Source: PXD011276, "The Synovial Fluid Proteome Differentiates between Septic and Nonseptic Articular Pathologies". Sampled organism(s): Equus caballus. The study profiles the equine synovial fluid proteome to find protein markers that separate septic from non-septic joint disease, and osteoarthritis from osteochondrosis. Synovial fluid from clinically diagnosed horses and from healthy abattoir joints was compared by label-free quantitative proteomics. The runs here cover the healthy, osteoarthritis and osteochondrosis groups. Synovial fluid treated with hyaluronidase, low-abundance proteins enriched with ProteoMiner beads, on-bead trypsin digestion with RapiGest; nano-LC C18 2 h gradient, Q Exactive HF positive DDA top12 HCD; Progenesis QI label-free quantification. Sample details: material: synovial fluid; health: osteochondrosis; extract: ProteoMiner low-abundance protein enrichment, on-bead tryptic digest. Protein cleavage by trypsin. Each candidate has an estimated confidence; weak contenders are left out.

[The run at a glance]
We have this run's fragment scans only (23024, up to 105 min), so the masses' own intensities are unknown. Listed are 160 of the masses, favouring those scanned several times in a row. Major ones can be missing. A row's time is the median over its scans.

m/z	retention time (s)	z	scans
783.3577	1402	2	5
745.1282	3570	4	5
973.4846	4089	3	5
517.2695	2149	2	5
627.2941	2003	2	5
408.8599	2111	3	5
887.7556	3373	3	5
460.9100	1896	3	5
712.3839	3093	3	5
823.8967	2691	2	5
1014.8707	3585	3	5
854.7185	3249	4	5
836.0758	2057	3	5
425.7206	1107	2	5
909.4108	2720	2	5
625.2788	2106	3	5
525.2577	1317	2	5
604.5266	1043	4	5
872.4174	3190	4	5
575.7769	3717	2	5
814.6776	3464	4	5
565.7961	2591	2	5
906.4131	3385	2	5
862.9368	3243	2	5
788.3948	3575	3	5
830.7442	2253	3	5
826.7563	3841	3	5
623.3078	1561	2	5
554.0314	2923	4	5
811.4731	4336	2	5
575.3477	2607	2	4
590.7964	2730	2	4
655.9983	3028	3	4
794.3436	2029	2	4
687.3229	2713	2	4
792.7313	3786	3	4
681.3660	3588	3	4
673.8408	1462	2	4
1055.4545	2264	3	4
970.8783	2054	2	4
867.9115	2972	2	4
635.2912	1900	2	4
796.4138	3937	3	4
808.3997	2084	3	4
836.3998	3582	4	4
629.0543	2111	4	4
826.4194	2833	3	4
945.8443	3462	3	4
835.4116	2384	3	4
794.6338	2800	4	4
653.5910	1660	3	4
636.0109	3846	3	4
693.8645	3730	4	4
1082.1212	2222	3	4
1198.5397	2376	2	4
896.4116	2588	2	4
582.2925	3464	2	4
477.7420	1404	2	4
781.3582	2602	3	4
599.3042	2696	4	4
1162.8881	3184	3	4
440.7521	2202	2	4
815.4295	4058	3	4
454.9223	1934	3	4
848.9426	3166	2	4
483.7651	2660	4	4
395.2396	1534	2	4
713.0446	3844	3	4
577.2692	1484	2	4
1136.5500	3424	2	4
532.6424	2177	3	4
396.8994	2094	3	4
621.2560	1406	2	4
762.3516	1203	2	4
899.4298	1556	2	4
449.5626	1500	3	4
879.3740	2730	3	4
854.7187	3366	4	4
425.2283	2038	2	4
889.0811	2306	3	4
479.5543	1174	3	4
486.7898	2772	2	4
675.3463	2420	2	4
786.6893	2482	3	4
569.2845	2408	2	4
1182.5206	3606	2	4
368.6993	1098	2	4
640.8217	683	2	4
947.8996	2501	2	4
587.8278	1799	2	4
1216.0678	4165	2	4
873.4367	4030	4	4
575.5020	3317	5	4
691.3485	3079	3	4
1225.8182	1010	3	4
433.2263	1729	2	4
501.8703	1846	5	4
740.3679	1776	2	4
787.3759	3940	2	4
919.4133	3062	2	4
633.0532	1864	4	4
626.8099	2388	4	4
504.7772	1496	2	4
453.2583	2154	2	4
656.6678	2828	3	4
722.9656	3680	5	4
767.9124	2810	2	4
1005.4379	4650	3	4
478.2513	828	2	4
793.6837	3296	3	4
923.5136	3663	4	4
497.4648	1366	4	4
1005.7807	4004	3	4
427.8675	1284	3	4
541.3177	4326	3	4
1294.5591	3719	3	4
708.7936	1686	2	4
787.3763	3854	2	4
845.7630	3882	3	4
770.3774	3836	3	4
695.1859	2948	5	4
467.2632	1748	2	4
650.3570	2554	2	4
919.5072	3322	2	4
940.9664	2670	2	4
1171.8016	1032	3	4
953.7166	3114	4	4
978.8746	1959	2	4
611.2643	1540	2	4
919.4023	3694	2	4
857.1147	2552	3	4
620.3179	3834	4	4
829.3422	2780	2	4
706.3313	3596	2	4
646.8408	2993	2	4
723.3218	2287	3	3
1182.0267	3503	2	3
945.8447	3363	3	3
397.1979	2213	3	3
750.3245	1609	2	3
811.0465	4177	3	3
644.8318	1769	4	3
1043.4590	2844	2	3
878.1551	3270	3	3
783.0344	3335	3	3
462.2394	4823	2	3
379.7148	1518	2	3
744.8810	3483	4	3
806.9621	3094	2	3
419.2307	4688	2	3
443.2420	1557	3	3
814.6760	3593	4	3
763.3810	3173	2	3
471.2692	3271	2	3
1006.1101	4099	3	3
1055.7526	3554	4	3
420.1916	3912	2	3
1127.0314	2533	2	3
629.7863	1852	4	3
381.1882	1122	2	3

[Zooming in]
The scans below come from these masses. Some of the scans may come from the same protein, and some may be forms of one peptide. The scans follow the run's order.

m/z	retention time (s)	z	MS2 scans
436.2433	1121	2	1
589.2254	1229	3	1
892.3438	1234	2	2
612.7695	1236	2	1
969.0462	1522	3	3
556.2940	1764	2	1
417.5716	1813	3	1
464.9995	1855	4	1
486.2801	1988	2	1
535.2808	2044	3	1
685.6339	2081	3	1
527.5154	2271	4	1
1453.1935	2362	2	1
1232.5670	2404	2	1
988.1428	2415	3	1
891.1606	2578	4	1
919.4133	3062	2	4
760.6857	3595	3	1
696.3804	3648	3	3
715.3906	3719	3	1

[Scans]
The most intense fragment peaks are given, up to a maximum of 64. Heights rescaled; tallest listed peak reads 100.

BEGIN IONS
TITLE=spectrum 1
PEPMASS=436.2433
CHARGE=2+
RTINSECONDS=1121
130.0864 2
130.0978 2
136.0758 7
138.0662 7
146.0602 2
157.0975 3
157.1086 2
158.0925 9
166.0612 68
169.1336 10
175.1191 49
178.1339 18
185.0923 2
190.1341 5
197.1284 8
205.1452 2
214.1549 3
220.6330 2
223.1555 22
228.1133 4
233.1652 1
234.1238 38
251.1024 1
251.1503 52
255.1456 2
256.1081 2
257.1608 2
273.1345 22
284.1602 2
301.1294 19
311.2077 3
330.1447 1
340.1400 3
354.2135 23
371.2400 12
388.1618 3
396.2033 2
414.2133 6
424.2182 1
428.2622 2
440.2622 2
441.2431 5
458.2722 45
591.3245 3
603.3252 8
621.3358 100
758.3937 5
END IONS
Proposed peptide: IHYSPVR
P(correct): 99%
From: SMB domain-containing protein (F6VTD3)
Explained peaks:
y1: 175.1191
y3: 371.2400
y4: 458.2722
y5: 621.3358
y6: 758.3937
b2: 251.1503
b3: 414.2133
y1-18: 157.1086
y1-17: 158.0925
y2-17: 257.1608
y3-17: 354.2135
y4-18: 440.2622
y4-17: 441.2431
y4-18^2: 220.6330
y5-18: 603.3252
b3-18: 396.2033
a2: 223.1555
internal-SP-28: 157.0975
internal-PV-28: 169.1336
internal-SP: 185.0923
internal-PV: 197.1284
internal-YS: 251.1024
internal-HY-28: 273.1345
internal-SPV: 284.1602
internal-HY: 301.1294
internal-HYS: 388.1618
imm. Y: 136.0758

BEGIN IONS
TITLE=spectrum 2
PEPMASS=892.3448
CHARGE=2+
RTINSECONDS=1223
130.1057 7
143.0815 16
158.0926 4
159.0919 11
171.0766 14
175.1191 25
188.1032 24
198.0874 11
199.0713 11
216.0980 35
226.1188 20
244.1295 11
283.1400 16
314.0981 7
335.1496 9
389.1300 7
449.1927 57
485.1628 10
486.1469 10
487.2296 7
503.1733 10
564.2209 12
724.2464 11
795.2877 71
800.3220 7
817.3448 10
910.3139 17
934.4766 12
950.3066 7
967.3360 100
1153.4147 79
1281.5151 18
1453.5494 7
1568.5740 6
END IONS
Proposed peptide: NTDGDKWGDAC[+57.0215]DNC[+57.0215]R
P(correct): 99%
From: Cartilage oligomeric matrix protein (COMP, F6U3D3)
Explained peaks:
y1: 175.1191
y2: 335.1496
y3: 449.1927
y4: 564.2209
y5: 724.2464
y6: 795.2877
y7: 910.3139
y8: 967.3360
y9: 1153.4147
y10: 1281.5151
y12: 1453.5494
y13: 1568.5740
b2: 216.0980
b5: 503.1733
b7: 817.3448
y1-17: 158.0926
y8-17: 950.3066
b2-18: 198.0874
b2-17: 199.0713
b3-17: 314.0981
b5-18: 485.1628
b5-17: 486.1469
b7-17: 800.3220
a2: 188.1032
internal-DK: 244.1295
internal-TDGD: 389.1300
internal-GDKW: 487.2296
imm. W: 159.0919

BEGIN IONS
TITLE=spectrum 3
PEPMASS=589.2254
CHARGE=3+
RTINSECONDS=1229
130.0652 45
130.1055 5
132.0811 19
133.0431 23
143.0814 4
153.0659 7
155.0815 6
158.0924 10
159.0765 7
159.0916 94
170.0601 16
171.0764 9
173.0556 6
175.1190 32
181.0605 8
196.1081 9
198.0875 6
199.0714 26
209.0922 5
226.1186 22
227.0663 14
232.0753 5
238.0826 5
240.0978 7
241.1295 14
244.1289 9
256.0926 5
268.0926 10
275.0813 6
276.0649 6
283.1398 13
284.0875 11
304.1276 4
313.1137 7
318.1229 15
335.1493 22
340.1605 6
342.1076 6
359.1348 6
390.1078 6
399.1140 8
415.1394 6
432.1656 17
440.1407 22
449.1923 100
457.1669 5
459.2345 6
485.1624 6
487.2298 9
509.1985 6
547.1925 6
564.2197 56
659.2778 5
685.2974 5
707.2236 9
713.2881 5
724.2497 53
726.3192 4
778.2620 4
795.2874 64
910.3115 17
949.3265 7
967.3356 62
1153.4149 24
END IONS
Proposed peptide: NTDGD[-18.0106]KWGDAC[+57.0215]DNC[+57.0215]R
P(correct): 30%
Competing matches: NT[-18.0106]DGDKWGDAC[+57.0215]DNC[+57.0215]R, probability 25%; NTD[-18.0106]GDKWGDAC[+57.0215]DNC[+57.0215]R, probability 25%
From: Cartilage oligomeric matrix protein (COMP, F6U3D3)
Explained peaks (best match):
y1: 175.1190
y2: 335.1493
y3: 449.1923
y4: 564.2197
y5: 724.2497
y6: 795.2874
y7: 910.3115
y8: 967.3356
y9: 1153.4149
b5: 485.1624
y1-17: 158.0924
y2-17: 318.1229
y3-17: 432.1656
y4-17: 547.1925
y5-17: 707.2236
y6-17: 778.2620
y8-18: 949.3265
b2-18: 198.0875
b2-17: 199.0714
b3-18: 313.1137
a5: 457.1669
internal-DG: 173.0556
internal-D[-18.0106]K: 226.1186
internal-AC[+57.0215]: 232.0753
internal-NC[+57.0215]: 275.0813
internal-C[+57.0215]D: 276.0649
internal-GD[-18.0106]K: 283.1398
internal-WGD: 359.1348
internal-C[+57.0215]DN: 390.1078
internal-KWGD: 487.2298
imm. C(cam): 133.0431
imm. W: 159.0916

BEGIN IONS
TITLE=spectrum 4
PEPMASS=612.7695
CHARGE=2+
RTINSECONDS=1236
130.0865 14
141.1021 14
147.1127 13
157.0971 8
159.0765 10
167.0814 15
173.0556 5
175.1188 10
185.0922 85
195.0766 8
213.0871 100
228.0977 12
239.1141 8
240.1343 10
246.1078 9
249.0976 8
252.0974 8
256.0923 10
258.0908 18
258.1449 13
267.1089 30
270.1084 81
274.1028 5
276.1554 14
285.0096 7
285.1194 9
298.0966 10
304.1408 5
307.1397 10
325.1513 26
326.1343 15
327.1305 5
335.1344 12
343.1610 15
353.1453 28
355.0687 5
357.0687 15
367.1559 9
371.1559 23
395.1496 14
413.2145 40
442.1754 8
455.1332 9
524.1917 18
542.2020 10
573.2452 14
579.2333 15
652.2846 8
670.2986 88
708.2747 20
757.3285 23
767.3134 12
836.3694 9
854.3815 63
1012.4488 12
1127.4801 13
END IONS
Proposed peptide: PDGTPSPC[+57.0215]HEK
P(correct): 99%
From: Cartilage oligomeric matrix protein (COMP, F6U3D3)
Explained peaks:
y1: 147.1127
y2: 276.1554
y3: 413.2145
y4: 573.2452
y5: 670.2986
y6: 757.3285
y7: 854.3815
y9: 1012.4488
y10: 1127.4801
b2: 213.0871
b3: 270.1084
b4: 371.1559
y1-17: 130.0865
y2-18: 258.1449
y7-18: 836.3694
b2-18: 195.0766
b3-18: 252.0974
b4-18: 353.1453
a2: 185.0922
a4: 343.1610
internal-GT: 159.0765
internal-DG: 173.0556
internal-HE-28: 239.1141
internal-HE-18: 249.0976
internal-DGT-18: 256.0923
internal-PC[+57.0215]: 258.0908
internal-HE: 267.1089
internal-DGT: 274.1028
internal-C[+57.0215]H: 298.0966
internal-PC[+57.0215]H: 395.1496
internal-PSPC[+57.0215]: 442.1754
internal-PC[+57.0215]HE: 524.1917
internal-PSPC[+57.0215]H: 579.2333
internal-PSPC[+57.0215]HE: 708.2747

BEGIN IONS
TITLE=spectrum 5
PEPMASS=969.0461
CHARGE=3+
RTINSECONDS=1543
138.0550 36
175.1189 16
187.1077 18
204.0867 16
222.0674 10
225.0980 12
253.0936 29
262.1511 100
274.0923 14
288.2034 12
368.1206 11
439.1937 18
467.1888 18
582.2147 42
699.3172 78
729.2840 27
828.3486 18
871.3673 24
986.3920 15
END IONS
Proposed peptide: DVDHDFVGDAC[+57.0215]DSDQDKDGDGHQDSR
P(correct): 90%
From: Cartilage oligomeric matrix protein (COMP, F6U3D3)
Explained peaks:
y1: 175.1189
y2: 262.1511
y6: 699.3172
y8: 871.3673
y9: 986.3920
b4: 467.1888
b5: 582.2147
b6: 729.2840
b7: 828.3486
a2: 187.1077
a4: 439.1937
internal-DH-28: 225.0980
internal-DH: 253.0936
internal-DHD: 368.1206

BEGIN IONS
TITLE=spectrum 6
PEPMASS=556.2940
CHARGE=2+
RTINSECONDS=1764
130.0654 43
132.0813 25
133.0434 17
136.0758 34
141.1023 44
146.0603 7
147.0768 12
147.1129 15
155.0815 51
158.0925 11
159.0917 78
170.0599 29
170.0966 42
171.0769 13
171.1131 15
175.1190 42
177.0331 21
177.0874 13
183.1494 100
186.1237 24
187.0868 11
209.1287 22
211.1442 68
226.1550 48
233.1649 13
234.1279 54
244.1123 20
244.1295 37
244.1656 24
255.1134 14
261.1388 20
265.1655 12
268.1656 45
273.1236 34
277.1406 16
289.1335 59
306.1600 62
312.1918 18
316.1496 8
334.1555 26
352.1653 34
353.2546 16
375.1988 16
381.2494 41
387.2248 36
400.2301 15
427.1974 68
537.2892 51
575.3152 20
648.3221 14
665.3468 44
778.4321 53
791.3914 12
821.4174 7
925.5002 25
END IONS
Proposed peptide: WFLQHRPQ
P(correct): 99%
From: Cartilage oligomeric matrix protein (COMP, F6U3D3)
Explained peaks:
y1: 147.0768
y2: 244.1295
y3: 400.2301
y4: 537.2892
y5: 665.3468
y6: 778.4321
y7: 925.5002
b2: 334.1555
y5-17: 648.3221
a2: 306.1600
imm. W: 159.0917

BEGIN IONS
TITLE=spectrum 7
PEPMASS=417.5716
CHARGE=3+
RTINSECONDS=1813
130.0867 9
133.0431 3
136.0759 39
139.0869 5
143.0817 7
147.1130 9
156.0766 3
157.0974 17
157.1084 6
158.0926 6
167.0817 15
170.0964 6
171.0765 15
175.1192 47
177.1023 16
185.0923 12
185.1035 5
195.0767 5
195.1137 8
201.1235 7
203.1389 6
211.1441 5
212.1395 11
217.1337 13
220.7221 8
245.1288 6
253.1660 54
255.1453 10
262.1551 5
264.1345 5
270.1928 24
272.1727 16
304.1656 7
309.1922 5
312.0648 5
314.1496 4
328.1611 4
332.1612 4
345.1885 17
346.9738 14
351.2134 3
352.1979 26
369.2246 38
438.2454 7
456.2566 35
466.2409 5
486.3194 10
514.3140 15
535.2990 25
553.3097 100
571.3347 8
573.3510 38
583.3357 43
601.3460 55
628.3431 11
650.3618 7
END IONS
Proposed peptide: LRPFSPPSPPR
P(correct): 99%
From: SMB domain-containing protein (F6VTD3)
Explained peaks:
y1: 175.1192
y2: 272.1727
y3: 369.2246
y4: 456.2566
y5: 553.3097
y6: 650.3618
b2: 270.1928
b4: 514.3140
b5: 601.3460
y1-18: 157.1084
y1-17: 158.0926
y2-17: 255.1453
y3-18: 351.2134
y3-17: 352.1979
y4-18: 438.2454
y5-18: 535.2990
b2-17: 253.1660
b5-18: 583.3357
a4: 486.3194
a5: 573.3510
internal-SP-28: 157.0974
internal-SP-18: 167.0817
internal-SP: 185.0923
internal-PP: 195.1137
internal-PF-28: 217.1337
internal-PF: 245.1288
internal-PFS-18: 314.1496
internal-PFS: 332.1612

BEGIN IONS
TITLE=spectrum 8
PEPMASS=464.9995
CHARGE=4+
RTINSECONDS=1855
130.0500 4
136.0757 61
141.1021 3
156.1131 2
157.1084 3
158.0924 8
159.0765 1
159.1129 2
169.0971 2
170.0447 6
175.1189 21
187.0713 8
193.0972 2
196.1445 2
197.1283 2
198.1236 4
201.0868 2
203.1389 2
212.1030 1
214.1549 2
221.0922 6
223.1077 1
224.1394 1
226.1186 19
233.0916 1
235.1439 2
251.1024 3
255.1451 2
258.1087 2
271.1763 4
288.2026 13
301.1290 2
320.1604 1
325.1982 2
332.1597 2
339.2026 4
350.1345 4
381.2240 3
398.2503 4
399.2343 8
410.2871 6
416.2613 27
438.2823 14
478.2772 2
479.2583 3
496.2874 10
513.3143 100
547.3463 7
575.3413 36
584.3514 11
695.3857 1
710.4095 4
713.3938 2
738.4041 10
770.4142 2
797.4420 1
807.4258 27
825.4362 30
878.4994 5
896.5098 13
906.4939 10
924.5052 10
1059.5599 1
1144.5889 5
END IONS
Proposed peptide: RPAIHYSVYGEAPQIR
P(correct): 99%
From: SMB domain-containing protein (F6VTD3)
Explained peaks:
y1: 175.1189
y2: 288.2026
y3: 416.2613
y4: 513.3143
y5: 584.3514
y6: 713.3938
y7: 770.4142
b3: 325.1982
b4: 438.2823
b5: 575.3413
b6: 738.4041
b7: 825.4362
b8: 924.5052
b10: 1144.5889
y1-18: 157.1084
y1-17: 158.0924
y2-17: 271.1763
y3-18: 398.2503
y3-17: 399.2343
y4-17: 496.2874
y6-18: 695.3857
b7-18: 807.4258
b8-18: 906.4939
a4: 410.2871
a5: 547.3463
a6: 710.4095
a7: 797.4420
a8: 896.5098
internal-PA-28: 141.1021
internal-GE-28: 159.0765
internal-PA: 169.0971
internal-GE: 187.0713
internal-YG-28: 193.0972
internal-PQ-28: 198.1236
internal-EA: 201.0868
internal-YG: 221.0922
internal-YS-28: 223.1077
internal-PQ: 226.1186
internal-YS-18: 233.0916
internal-YS: 251.1024
internal-GEA: 258.1087
internal-HY: 301.1290
internal-VYG: 320.1604
internal-PQI: 339.2026
internal-YGE: 350.1345
imm. Y: 136.0757

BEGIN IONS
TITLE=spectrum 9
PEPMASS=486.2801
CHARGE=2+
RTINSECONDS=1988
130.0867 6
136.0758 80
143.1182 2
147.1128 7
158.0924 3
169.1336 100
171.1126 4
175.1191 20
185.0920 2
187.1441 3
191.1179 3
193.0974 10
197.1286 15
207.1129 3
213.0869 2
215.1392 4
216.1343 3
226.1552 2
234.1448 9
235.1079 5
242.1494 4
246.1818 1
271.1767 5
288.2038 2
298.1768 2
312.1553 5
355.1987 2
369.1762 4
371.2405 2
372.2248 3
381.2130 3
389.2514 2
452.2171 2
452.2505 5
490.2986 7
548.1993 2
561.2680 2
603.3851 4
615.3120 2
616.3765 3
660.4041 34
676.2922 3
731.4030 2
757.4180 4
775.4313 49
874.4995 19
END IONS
Proposed peptide: PVDGLTTLR
P(correct): 99%
From: SMB domain-containing protein (F6VTD3)
Explained peaks:
y1: 175.1191
y2: 288.2038
y3: 389.2514
y4: 490.2986
y5: 603.3851
y6: 660.4041
y7: 775.4313
y8: 874.4995
b2: 197.1286
b3: 312.1553
b4: 369.1762
y1-17: 158.0924
y2-17: 271.1767
y3-18: 371.2405
y3-17: 372.2248
y7-18: 757.4180
a2: 169.1336
internal-GL-28: 143.1182
internal-GL: 171.1126
internal-LT-28: 187.1441
internal-LT: 215.1392

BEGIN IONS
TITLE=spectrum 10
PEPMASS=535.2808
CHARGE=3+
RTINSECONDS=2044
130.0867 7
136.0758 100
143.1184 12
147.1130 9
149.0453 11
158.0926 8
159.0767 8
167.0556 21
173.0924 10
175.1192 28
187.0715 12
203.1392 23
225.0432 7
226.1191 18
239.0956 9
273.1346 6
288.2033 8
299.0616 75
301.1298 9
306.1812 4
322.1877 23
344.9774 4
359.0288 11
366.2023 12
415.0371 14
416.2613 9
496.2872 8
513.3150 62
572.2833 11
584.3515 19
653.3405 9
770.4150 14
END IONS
Relative to scan 8, this peptide measures about 253.15 Da lighter. Recurring here: that scan's y1, y2, y3, y4, y5 and y7. Shifted by that mass: that scan's b5 to 322.1877 (b3 here), b7 to 572.2833 (b5 here).
Proposed peptide: AIHYSVYGEAPQIR
P(correct): 99%
From: SMB domain-containing protein (F6VTD3)
Explained peaks:
y1: 175.1192
y2: 288.2033
y3: 416.2613
y4: 513.3150
y5: 584.3515
y7: 770.4150
b3: 322.1877
b5: 572.2833
y1-17: 158.0926
y4-17: 496.2872
b6-18: 653.3405
internal-GE-28: 159.0767
internal-GE: 187.0715
internal-PQ: 226.1191
internal-HY-28: 273.1346
internal-HY: 301.1298
imm. Y: 136.0758

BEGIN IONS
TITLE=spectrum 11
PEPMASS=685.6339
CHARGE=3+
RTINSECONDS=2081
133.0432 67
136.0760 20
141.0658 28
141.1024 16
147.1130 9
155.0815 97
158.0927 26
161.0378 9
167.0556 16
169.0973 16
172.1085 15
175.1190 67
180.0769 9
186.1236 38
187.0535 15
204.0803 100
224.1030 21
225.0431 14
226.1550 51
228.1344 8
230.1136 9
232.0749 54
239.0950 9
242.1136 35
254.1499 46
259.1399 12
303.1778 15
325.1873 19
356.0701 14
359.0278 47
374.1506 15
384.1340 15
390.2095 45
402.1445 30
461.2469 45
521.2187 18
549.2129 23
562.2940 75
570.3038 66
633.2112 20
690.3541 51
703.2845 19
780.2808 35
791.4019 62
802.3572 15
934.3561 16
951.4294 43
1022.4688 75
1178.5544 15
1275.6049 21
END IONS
Proposed peptide: C[+57.0215]APGSC[+57.0215]FPGVAC[+57.0215]TQTASGAR
P(correct): 99%
From: Cartilage oligomeric matrix protein (COMP, F6U3D3)
Explained peaks:
y1: 175.1190
y3: 303.1778
y4: 390.2095
y5: 461.2469
y6: 562.2940
y7: 690.3541
y8: 791.4019
y9: 951.4294
y10: 1022.4688
y12: 1178.5544
y13: 1275.6049
b2: 232.0749
b6: 633.2112
b7: 780.2808
b9: 934.3561
y1-17: 158.0927
a1: 133.0432
a2: 204.0803
internal-AP-28: 141.1024
internal-PG: 155.0815
internal-AP: 169.0973
internal-PGS-18: 224.1030
internal-GVA: 228.1344
internal-TQ: 230.1136
internal-PGS: 242.1136
internal-PGV: 254.1499
internal-PGVA: 325.1873
internal-PGSC[+57.0215]: 402.1445
internal-PGSC[+57.0215]F: 549.2129

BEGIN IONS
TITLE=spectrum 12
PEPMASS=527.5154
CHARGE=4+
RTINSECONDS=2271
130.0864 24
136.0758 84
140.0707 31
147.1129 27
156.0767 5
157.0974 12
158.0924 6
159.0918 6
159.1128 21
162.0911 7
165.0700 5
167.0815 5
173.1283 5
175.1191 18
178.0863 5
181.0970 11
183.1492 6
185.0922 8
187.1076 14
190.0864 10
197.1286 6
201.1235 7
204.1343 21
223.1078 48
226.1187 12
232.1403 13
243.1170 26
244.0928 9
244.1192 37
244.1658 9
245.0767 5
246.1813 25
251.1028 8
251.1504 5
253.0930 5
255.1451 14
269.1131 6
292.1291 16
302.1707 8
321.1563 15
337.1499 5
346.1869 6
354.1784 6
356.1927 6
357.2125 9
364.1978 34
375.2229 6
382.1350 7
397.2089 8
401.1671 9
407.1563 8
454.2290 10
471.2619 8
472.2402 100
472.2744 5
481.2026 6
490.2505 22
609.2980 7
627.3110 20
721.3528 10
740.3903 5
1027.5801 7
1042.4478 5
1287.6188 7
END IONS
Proposed peptide: VSYQDKVPSTDFLHN[+0.9840]EVK
P(correct): 99%
From: SMB domain-containing protein (F6VTD3)
Explained peaks:
y1: 147.1129
y2: 246.1813
y3: 375.2229
y4: 490.2505
y5: 627.3110
y6: 740.3903
y11: 1287.6188
b2: 187.1076
b6: 721.3528
y1-17: 130.0864
y3-18: 357.2125
y4-18: 472.2402
y5-18: 609.2980
a2: 159.1128
internal-PS-28: 157.0974
internal-PS-18: 167.0815
internal-PS: 185.0922
internal-VP: 197.1286
internal-SY-28: 223.1078
internal-QD: 244.0928
internal-N[+0.9840]E: 245.0767
internal-SY: 251.1028
internal-LH: 251.1504
internal-HN[+0.9840]: 253.0930
internal-YQ: 292.1291
internal-HN[+0.9840]E: 382.1350
internal-PSTD: 401.1671
internal-YQD: 407.1563
internal-HN[+0.9840]EV: 481.2026
imm. Y: 136.0758

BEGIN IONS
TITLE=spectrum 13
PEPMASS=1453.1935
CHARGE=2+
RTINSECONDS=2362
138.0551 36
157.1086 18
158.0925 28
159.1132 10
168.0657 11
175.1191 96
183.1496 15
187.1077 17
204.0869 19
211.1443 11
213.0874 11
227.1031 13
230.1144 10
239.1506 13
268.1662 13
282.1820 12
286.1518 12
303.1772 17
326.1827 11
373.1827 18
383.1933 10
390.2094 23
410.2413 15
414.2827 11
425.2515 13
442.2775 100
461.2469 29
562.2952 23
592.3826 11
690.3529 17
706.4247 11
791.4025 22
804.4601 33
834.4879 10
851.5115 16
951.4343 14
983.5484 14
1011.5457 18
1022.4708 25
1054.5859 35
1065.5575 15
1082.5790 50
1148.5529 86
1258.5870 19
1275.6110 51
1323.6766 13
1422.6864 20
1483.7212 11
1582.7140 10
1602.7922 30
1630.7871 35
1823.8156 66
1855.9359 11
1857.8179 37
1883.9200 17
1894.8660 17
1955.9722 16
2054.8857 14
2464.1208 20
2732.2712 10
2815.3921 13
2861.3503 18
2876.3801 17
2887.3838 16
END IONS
Relative to scan 11, the neutral mass is about 850.49 Da heavier. Shared peaks include scan 11's y4, y5, y6, y7, y8, y9, y10 and y13. Shifted by that mass: scan 11's b2 to 1082.5790 (b10 here), b6 to 1483.7212 (b14 here), b7 to 1630.7871 (b15 here).
Proposed peptide: VSVRPLAQC[+57.0215]APGSC[+57.0215]FPGVAC[+57.0215]TQTASGAR
P(correct): 99%
From: Cartilage oligomeric matrix protein (COMP, F6U3D3)
Explained peaks:
y1: 175.1191
y3: 303.1772
y4: 390.2094
y5: 461.2469
y6: 562.2952
y7: 690.3529
y8: 791.4025
y9: 951.4343
y10: 1022.4708
y13: 1275.6110
y14: 1422.6864
y15: 1582.7140
y18: 1823.8156
y19: 1894.8660
y20: 2054.8857
y24: 2464.1208
b2: 187.1077
b4: 442.2775
b8: 851.5115
b9: 1011.5457
b10: 1082.5790
b13: 1323.6766
b14: 1483.7212
b15: 1630.7871
b18: 1883.9200
b24^2: 1258.5870
y1-18: 157.1086
y1-17: 158.0925
y3-17: 286.1518
y4-17: 373.1827
b3-18: 268.1662
b4-17: 425.2515
b7-17: 706.4247
b8-17: 834.4879
b10-17: 1065.5575
a2: 159.1132
a4: 414.2827
a9: 983.5484
a10: 1054.5859
a15: 1602.7922
a18: 1855.9359
internal-PL-28: 183.1496
internal-PL: 211.1443
internal-TQ: 230.1144
internal-PLA: 282.1820
internal-PLAQ: 410.2413

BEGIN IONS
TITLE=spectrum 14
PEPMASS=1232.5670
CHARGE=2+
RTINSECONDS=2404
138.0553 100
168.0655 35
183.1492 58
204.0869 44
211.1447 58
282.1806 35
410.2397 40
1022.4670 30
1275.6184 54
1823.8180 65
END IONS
Compared with scan 13, this peptide measures about 441.25 Da lighter. Shared peaks include that scan's y10, y13 and y18.
Proposed peptide: PLAQC[+57.0215]APGSC[+57.0215]FPGVAC[+57.0215]TQTASGAR
P(correct): 90%
From: Cartilage oligomeric matrix protein (COMP, F6U3D3)
Explained peaks:
y10: 1022.4670
y13: 1275.6184
y18: 1823.8180
b2: 211.1447
b3: 282.1806
b4: 410.2397
a2: 183.1492

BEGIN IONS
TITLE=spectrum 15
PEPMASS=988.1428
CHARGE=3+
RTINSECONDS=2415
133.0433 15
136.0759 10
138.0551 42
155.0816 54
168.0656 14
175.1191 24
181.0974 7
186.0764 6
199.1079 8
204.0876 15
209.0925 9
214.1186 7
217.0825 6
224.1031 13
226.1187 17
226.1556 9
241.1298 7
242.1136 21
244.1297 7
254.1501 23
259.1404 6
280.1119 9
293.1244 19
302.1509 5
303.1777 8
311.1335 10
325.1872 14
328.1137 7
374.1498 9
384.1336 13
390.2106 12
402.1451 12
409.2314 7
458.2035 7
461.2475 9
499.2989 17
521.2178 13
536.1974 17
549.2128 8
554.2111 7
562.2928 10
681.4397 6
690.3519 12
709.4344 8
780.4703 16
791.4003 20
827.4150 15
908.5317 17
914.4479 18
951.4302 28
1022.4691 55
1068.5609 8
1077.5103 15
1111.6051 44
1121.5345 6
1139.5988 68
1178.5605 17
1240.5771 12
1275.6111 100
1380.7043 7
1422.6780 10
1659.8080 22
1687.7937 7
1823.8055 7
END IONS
Relative to scan 13, this peptide measures about 57.03 Da heavier. The peaks in common include that scan's y6, y7, y8, y9, y10, y13, y14 and y18. Moved by the same mass: that scan's b4 to 499.2989, b8 to 908.5317, b9 to 1068.5609, b10 to 1139.5988, b13 to 1380.7043.
Proposed peptide: [+57.0215]-VSVRPLAQC[+57.0215]APGSC[+57.0215]FPGVAC[+57.0215]TQTASGAR
P(correct): 75%
From: Cartilage oligomeric matrix protein (COMP, F6U3D3), if the peptide is right
Explained peaks:
y1: 175.1191
y3: 303.1777
y4: 390.2106
y5: 461.2475
y6: 562.2928
y7: 690.3519
y8: 791.4003
y9: 951.4302
y10: 1022.4691
y11: 1121.5345
y12: 1178.5605
y13: 1275.6111
y14: 1422.6780
y18: 1823.8055
b2: 244.1297
b4: 499.2989
b6: 709.4344
b7: 780.4703
b8: 908.5317
b9: 1068.5609
b10: 1139.5988
b13: 1380.7043
b15: 1687.7937
b2-18: 226.1187
b3-18: 325.1872
b20-18^2: 1077.5103
a6: 681.4397
a10: 1111.6051
a15: 1659.8080
internal-PG: 155.0816
internal-PGS-18: 224.1031
internal-PGS: 242.1136
internal-PGV: 254.1501
internal-FPG: 302.1509
internal-PGSC[+57.0215]: 402.1451
internal-PGSC[+57.0215]F: 549.2128
imm. C(cam): 133.0433

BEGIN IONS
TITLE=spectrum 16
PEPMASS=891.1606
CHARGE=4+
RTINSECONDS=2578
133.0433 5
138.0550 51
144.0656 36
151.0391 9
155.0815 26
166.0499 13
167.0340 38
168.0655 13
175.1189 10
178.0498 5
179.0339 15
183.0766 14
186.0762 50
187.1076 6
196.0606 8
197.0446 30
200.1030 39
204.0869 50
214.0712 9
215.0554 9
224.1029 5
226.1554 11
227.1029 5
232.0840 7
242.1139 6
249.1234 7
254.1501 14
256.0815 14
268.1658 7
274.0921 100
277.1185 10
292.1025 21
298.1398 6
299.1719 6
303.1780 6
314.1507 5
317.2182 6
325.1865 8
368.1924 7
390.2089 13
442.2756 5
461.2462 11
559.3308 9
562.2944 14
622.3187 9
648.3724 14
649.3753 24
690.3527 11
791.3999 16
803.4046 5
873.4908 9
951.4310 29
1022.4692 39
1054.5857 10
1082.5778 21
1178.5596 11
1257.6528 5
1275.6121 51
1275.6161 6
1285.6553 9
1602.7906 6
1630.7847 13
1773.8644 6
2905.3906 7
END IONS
Proposed peptide: VSVRPLAQC[+57.0215]APGSC[+57.0215]FPGVAC[+57.0215]TQTASGAR, carrying O-linked sugar of composition HexNAc1Hex1NeuAc1 (+656.228 Da) at an undetermined site
P(correct): 90%
From: Cartilage oligomeric matrix protein (COMP, F6U3D3)
Explained peaks:
y1: 175.1189
y3: 303.1780
y4: 390.2089
y5: 461.2462
y6: 562.2944
y7: 690.3527
y8: 791.3999
y9: 951.4310
y10: 1022.4692
y12: 1178.5596
y13: 1275.6121
b2: 187.1076
b4: 442.2756
b10: 1082.5778
b15: 1630.7847
b3-18: 268.1658
a10: 1054.5857
a15: 1602.7906
HexNAc fragment oxonium: 138.0550
HexNAc fragment oxonium: 144.0656
HexNAc-2H2O oxonium: 168.0655
HexNAc-H2O oxonium: 186.0762
HexNAc oxonium: 204.0869
NeuAc-H2O oxonium: 274.0921
NeuAc oxonium: 292.1025
Y0: 2905.3906
internal-PG: 155.0815
internal-AQ: 200.1030
internal-PGS-18: 224.1029
internal-PGS: 242.1139
internal-PGV: 254.1501
internal-PGVA: 325.1865
imm. C(cam): 133.0433

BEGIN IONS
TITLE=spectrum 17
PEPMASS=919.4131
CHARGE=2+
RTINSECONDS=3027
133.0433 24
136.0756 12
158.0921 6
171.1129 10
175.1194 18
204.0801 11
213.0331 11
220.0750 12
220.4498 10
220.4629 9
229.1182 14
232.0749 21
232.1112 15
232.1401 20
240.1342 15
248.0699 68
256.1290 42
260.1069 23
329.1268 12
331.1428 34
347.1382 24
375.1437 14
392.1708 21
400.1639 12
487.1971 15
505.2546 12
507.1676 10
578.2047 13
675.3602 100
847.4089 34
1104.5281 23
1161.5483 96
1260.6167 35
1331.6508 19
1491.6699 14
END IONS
Proposed peptide: SC[+57.0215]VC[+57.0215]AVGWAGN[+0.9840]GLLC[+57.0215]GR
P(correct): 98%
From: Cartilage oligomeric matrix protein (COMP, F6U3D3)
Explained peaks:
y1: 175.1194
y2: 232.1401
y3: 392.1708
y4: 505.2546
y6: 675.3602
y8: 847.4089
y10: 1104.5281
y11: 1161.5483
y12: 1260.6167
y13: 1331.6508
y14: 1491.6699
b2: 248.0699
b3: 347.1382
b4: 507.1676
b5: 578.2047
y1-17: 158.0921
y3-17: 375.1437
b3-18: 329.1268
a2: 220.0750
internal-AV: 171.1129
internal-C[+57.0215]A-28: 204.0801
internal-C[+57.0215]A: 232.0749
internal-C[+57.0215]V-28: 232.1112
internal-C[+57.0215]V: 260.1069
internal-VC[+57.0215]A: 331.1428
imm. C(cam): 133.0433

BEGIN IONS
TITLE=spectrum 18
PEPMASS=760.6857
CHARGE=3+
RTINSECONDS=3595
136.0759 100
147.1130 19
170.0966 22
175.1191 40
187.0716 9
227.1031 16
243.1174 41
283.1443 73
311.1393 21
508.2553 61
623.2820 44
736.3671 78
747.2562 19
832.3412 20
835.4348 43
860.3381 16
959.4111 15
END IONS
Proposed peptide: FYEGPELVADSNVVLDTTMR, carrying an aluminium ion in place of three protons (+23.958 Da) at an undetermined site
P(correct): 40%
From: Cartilage oligomeric matrix protein (COMP, F6U3D3), if the peptide is right
Explained peaks:
y1: 175.1191
y4: 508.2553
y5: 623.2820
y6: 736.3671
y7: 835.4348
b2: 311.1393
b6: 747.2562
b7: 860.3381
b8: 959.4111
a2: 283.1443
a7: 832.3412
internal-AD: 187.0716
internal-PE: 227.1031
imm. Y: 136.0759

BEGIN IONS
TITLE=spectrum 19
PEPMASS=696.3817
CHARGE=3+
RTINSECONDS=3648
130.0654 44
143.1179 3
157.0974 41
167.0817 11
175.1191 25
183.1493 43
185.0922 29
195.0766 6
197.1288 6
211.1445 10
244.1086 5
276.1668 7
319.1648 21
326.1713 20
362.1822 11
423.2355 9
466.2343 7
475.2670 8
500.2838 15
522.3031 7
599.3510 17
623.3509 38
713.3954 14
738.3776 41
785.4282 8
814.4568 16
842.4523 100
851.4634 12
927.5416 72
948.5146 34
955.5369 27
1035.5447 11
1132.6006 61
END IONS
Proposed peptide: RITEVWGIPSPIDTVFTR
P(correct): 99%
From: SMB domain-containing protein (F6VTD3)
Explained peaks:
y1: 175.1191
y2: 276.1668
y3: 423.2355
y4: 522.3031
y5: 623.3509
y6: 738.3776
y7: 851.4634
y8: 948.5146
y9: 1035.5447
y10: 1132.6006
b4: 500.2838
b5: 599.3510
b6: 785.4282
b7: 842.4523
b8: 955.5369
a7: 814.4568
a8: 927.5416
internal-PS-28: 157.0974
internal-PS-18: 167.0817
internal-IP-28: 183.1493
internal-PS: 185.0922
internal-IP: 211.1445
internal-WG: 244.1086
internal-PID: 326.1713

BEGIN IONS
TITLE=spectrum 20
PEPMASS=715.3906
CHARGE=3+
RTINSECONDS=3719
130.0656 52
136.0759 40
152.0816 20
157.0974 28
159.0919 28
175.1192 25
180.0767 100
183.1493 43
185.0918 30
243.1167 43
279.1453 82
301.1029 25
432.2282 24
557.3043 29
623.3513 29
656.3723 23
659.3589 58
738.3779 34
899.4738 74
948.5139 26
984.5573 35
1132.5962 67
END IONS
Proposed peptide: [+57.0215]-RITEVWGIPSPIDTVFTR
P(correct): 35%
From: SMB domain-containing protein (F6VTD3), if the peptide is right
Explained peaks:
y1: 175.1192
y5: 623.3513
y6: 738.3779
y8: 948.5139
y10: 1132.5962
b4: 557.3043
b5: 656.3723
b7: 899.4738
imm. W: 159.0919

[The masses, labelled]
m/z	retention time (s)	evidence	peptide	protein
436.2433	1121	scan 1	IHYSPVR	SMB domain-containing protein (F6VTD3)
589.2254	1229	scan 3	NTDGD[-18.0106]KWGDAC[+57.0215]DNC[+57.0215]R (site uncertain)	COMP
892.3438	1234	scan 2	NTDGDKWGDAC[+57.0215]DNC[+57.0215]R	COMP
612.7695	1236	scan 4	PDGTPSPC[+57.0215]HEK	COMP
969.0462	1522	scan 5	DVDHDFVGDAC[+57.0215]DSDQDKDGDGHQDSR	COMP
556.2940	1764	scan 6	WFLQHRPQ	COMP
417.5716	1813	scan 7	LRPFSPPSPPR	SMB domain-containing protein (F6VTD3)
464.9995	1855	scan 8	RPAIHYSVYGEAPQIR	SMB domain-containing protein (F6VTD3)
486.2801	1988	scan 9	PVDGLTTLR	SMB domain-containing protein (F6VTD3)
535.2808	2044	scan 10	AIHYSVYGEAPQIR	SMB domain-containing protein (F6VTD3)
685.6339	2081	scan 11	C[+57.0215]APGSC[+57.0215]FPGVAC[+57.0215]TQTASGAR	COMP
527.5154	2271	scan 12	VSYQDKVPSTDFLHN[+0.9840]EVK	SMB domain-containing protein (F6VTD3)
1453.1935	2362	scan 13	VSVRPLAQC[+57.0215]APGSC[+57.0215]FPGVAC[+57.0215]TQTASGAR	COMP
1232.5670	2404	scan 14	PLAQC[+57.0215]APGSC[+57.0215]FPGVAC[+57.0215]TQTASGAR	COMP
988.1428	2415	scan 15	[+57.0215]-VSVRPLAQC[+57.0215]APGSC[+57.0215]FPGVAC[+57.0215]TQTASGAR (uncertain)	COMP, if the peptide is right
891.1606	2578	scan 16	VSVRPLAQC[+57.0215]APGSC[+57.0215]FPGVAC[+57.0215]TQTASGAR with O-linked sugar of composition HexNAc1Hex1NeuAc1 (+656.228 Da); the site is not settled	COMP
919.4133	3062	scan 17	SC[+57.0215]VC[+57.0215]AVGWAGN[+0.9840]GLLC[+57.0215]GR	COMP
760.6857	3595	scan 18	FYEGPELVADSNVVLDTTMR, carrying an aluminium ion in place of three protons (+23.958 Da) at an undetermined site (only a guess)	COMP, if the peptide is right
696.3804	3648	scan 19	RITEVWGIPSPIDTVFTR	SMB domain-containing protein (F6VTD3)
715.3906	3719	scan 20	[+57.0215]-RITEVWGIPSPIDTVFTR (only a guess)	SMB domain-containing protein (F6VTD3), if the peptide is right

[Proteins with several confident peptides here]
- Scans 1, 7, 8, 9, 10, 12 and 19: 7 peptides of SMB domain-containing protein (F6VTD3). These scans cover residues 116-124, 139-167, 251-266 and 284-308 of its 374 residues. Scan 20 may belong here too.
- Scans 2, 3, 4, 5, 6, 11, 13, 14, 16 and 17: 8 peptides of Cartilage oligomeric matrix protein (COMP, F6U3D3). These scans cover residues 87-114, 234-244, 256-272, 342-356, 424-449 and 688-695 of its 761 residues. Scans 15 and 18 may belong here too.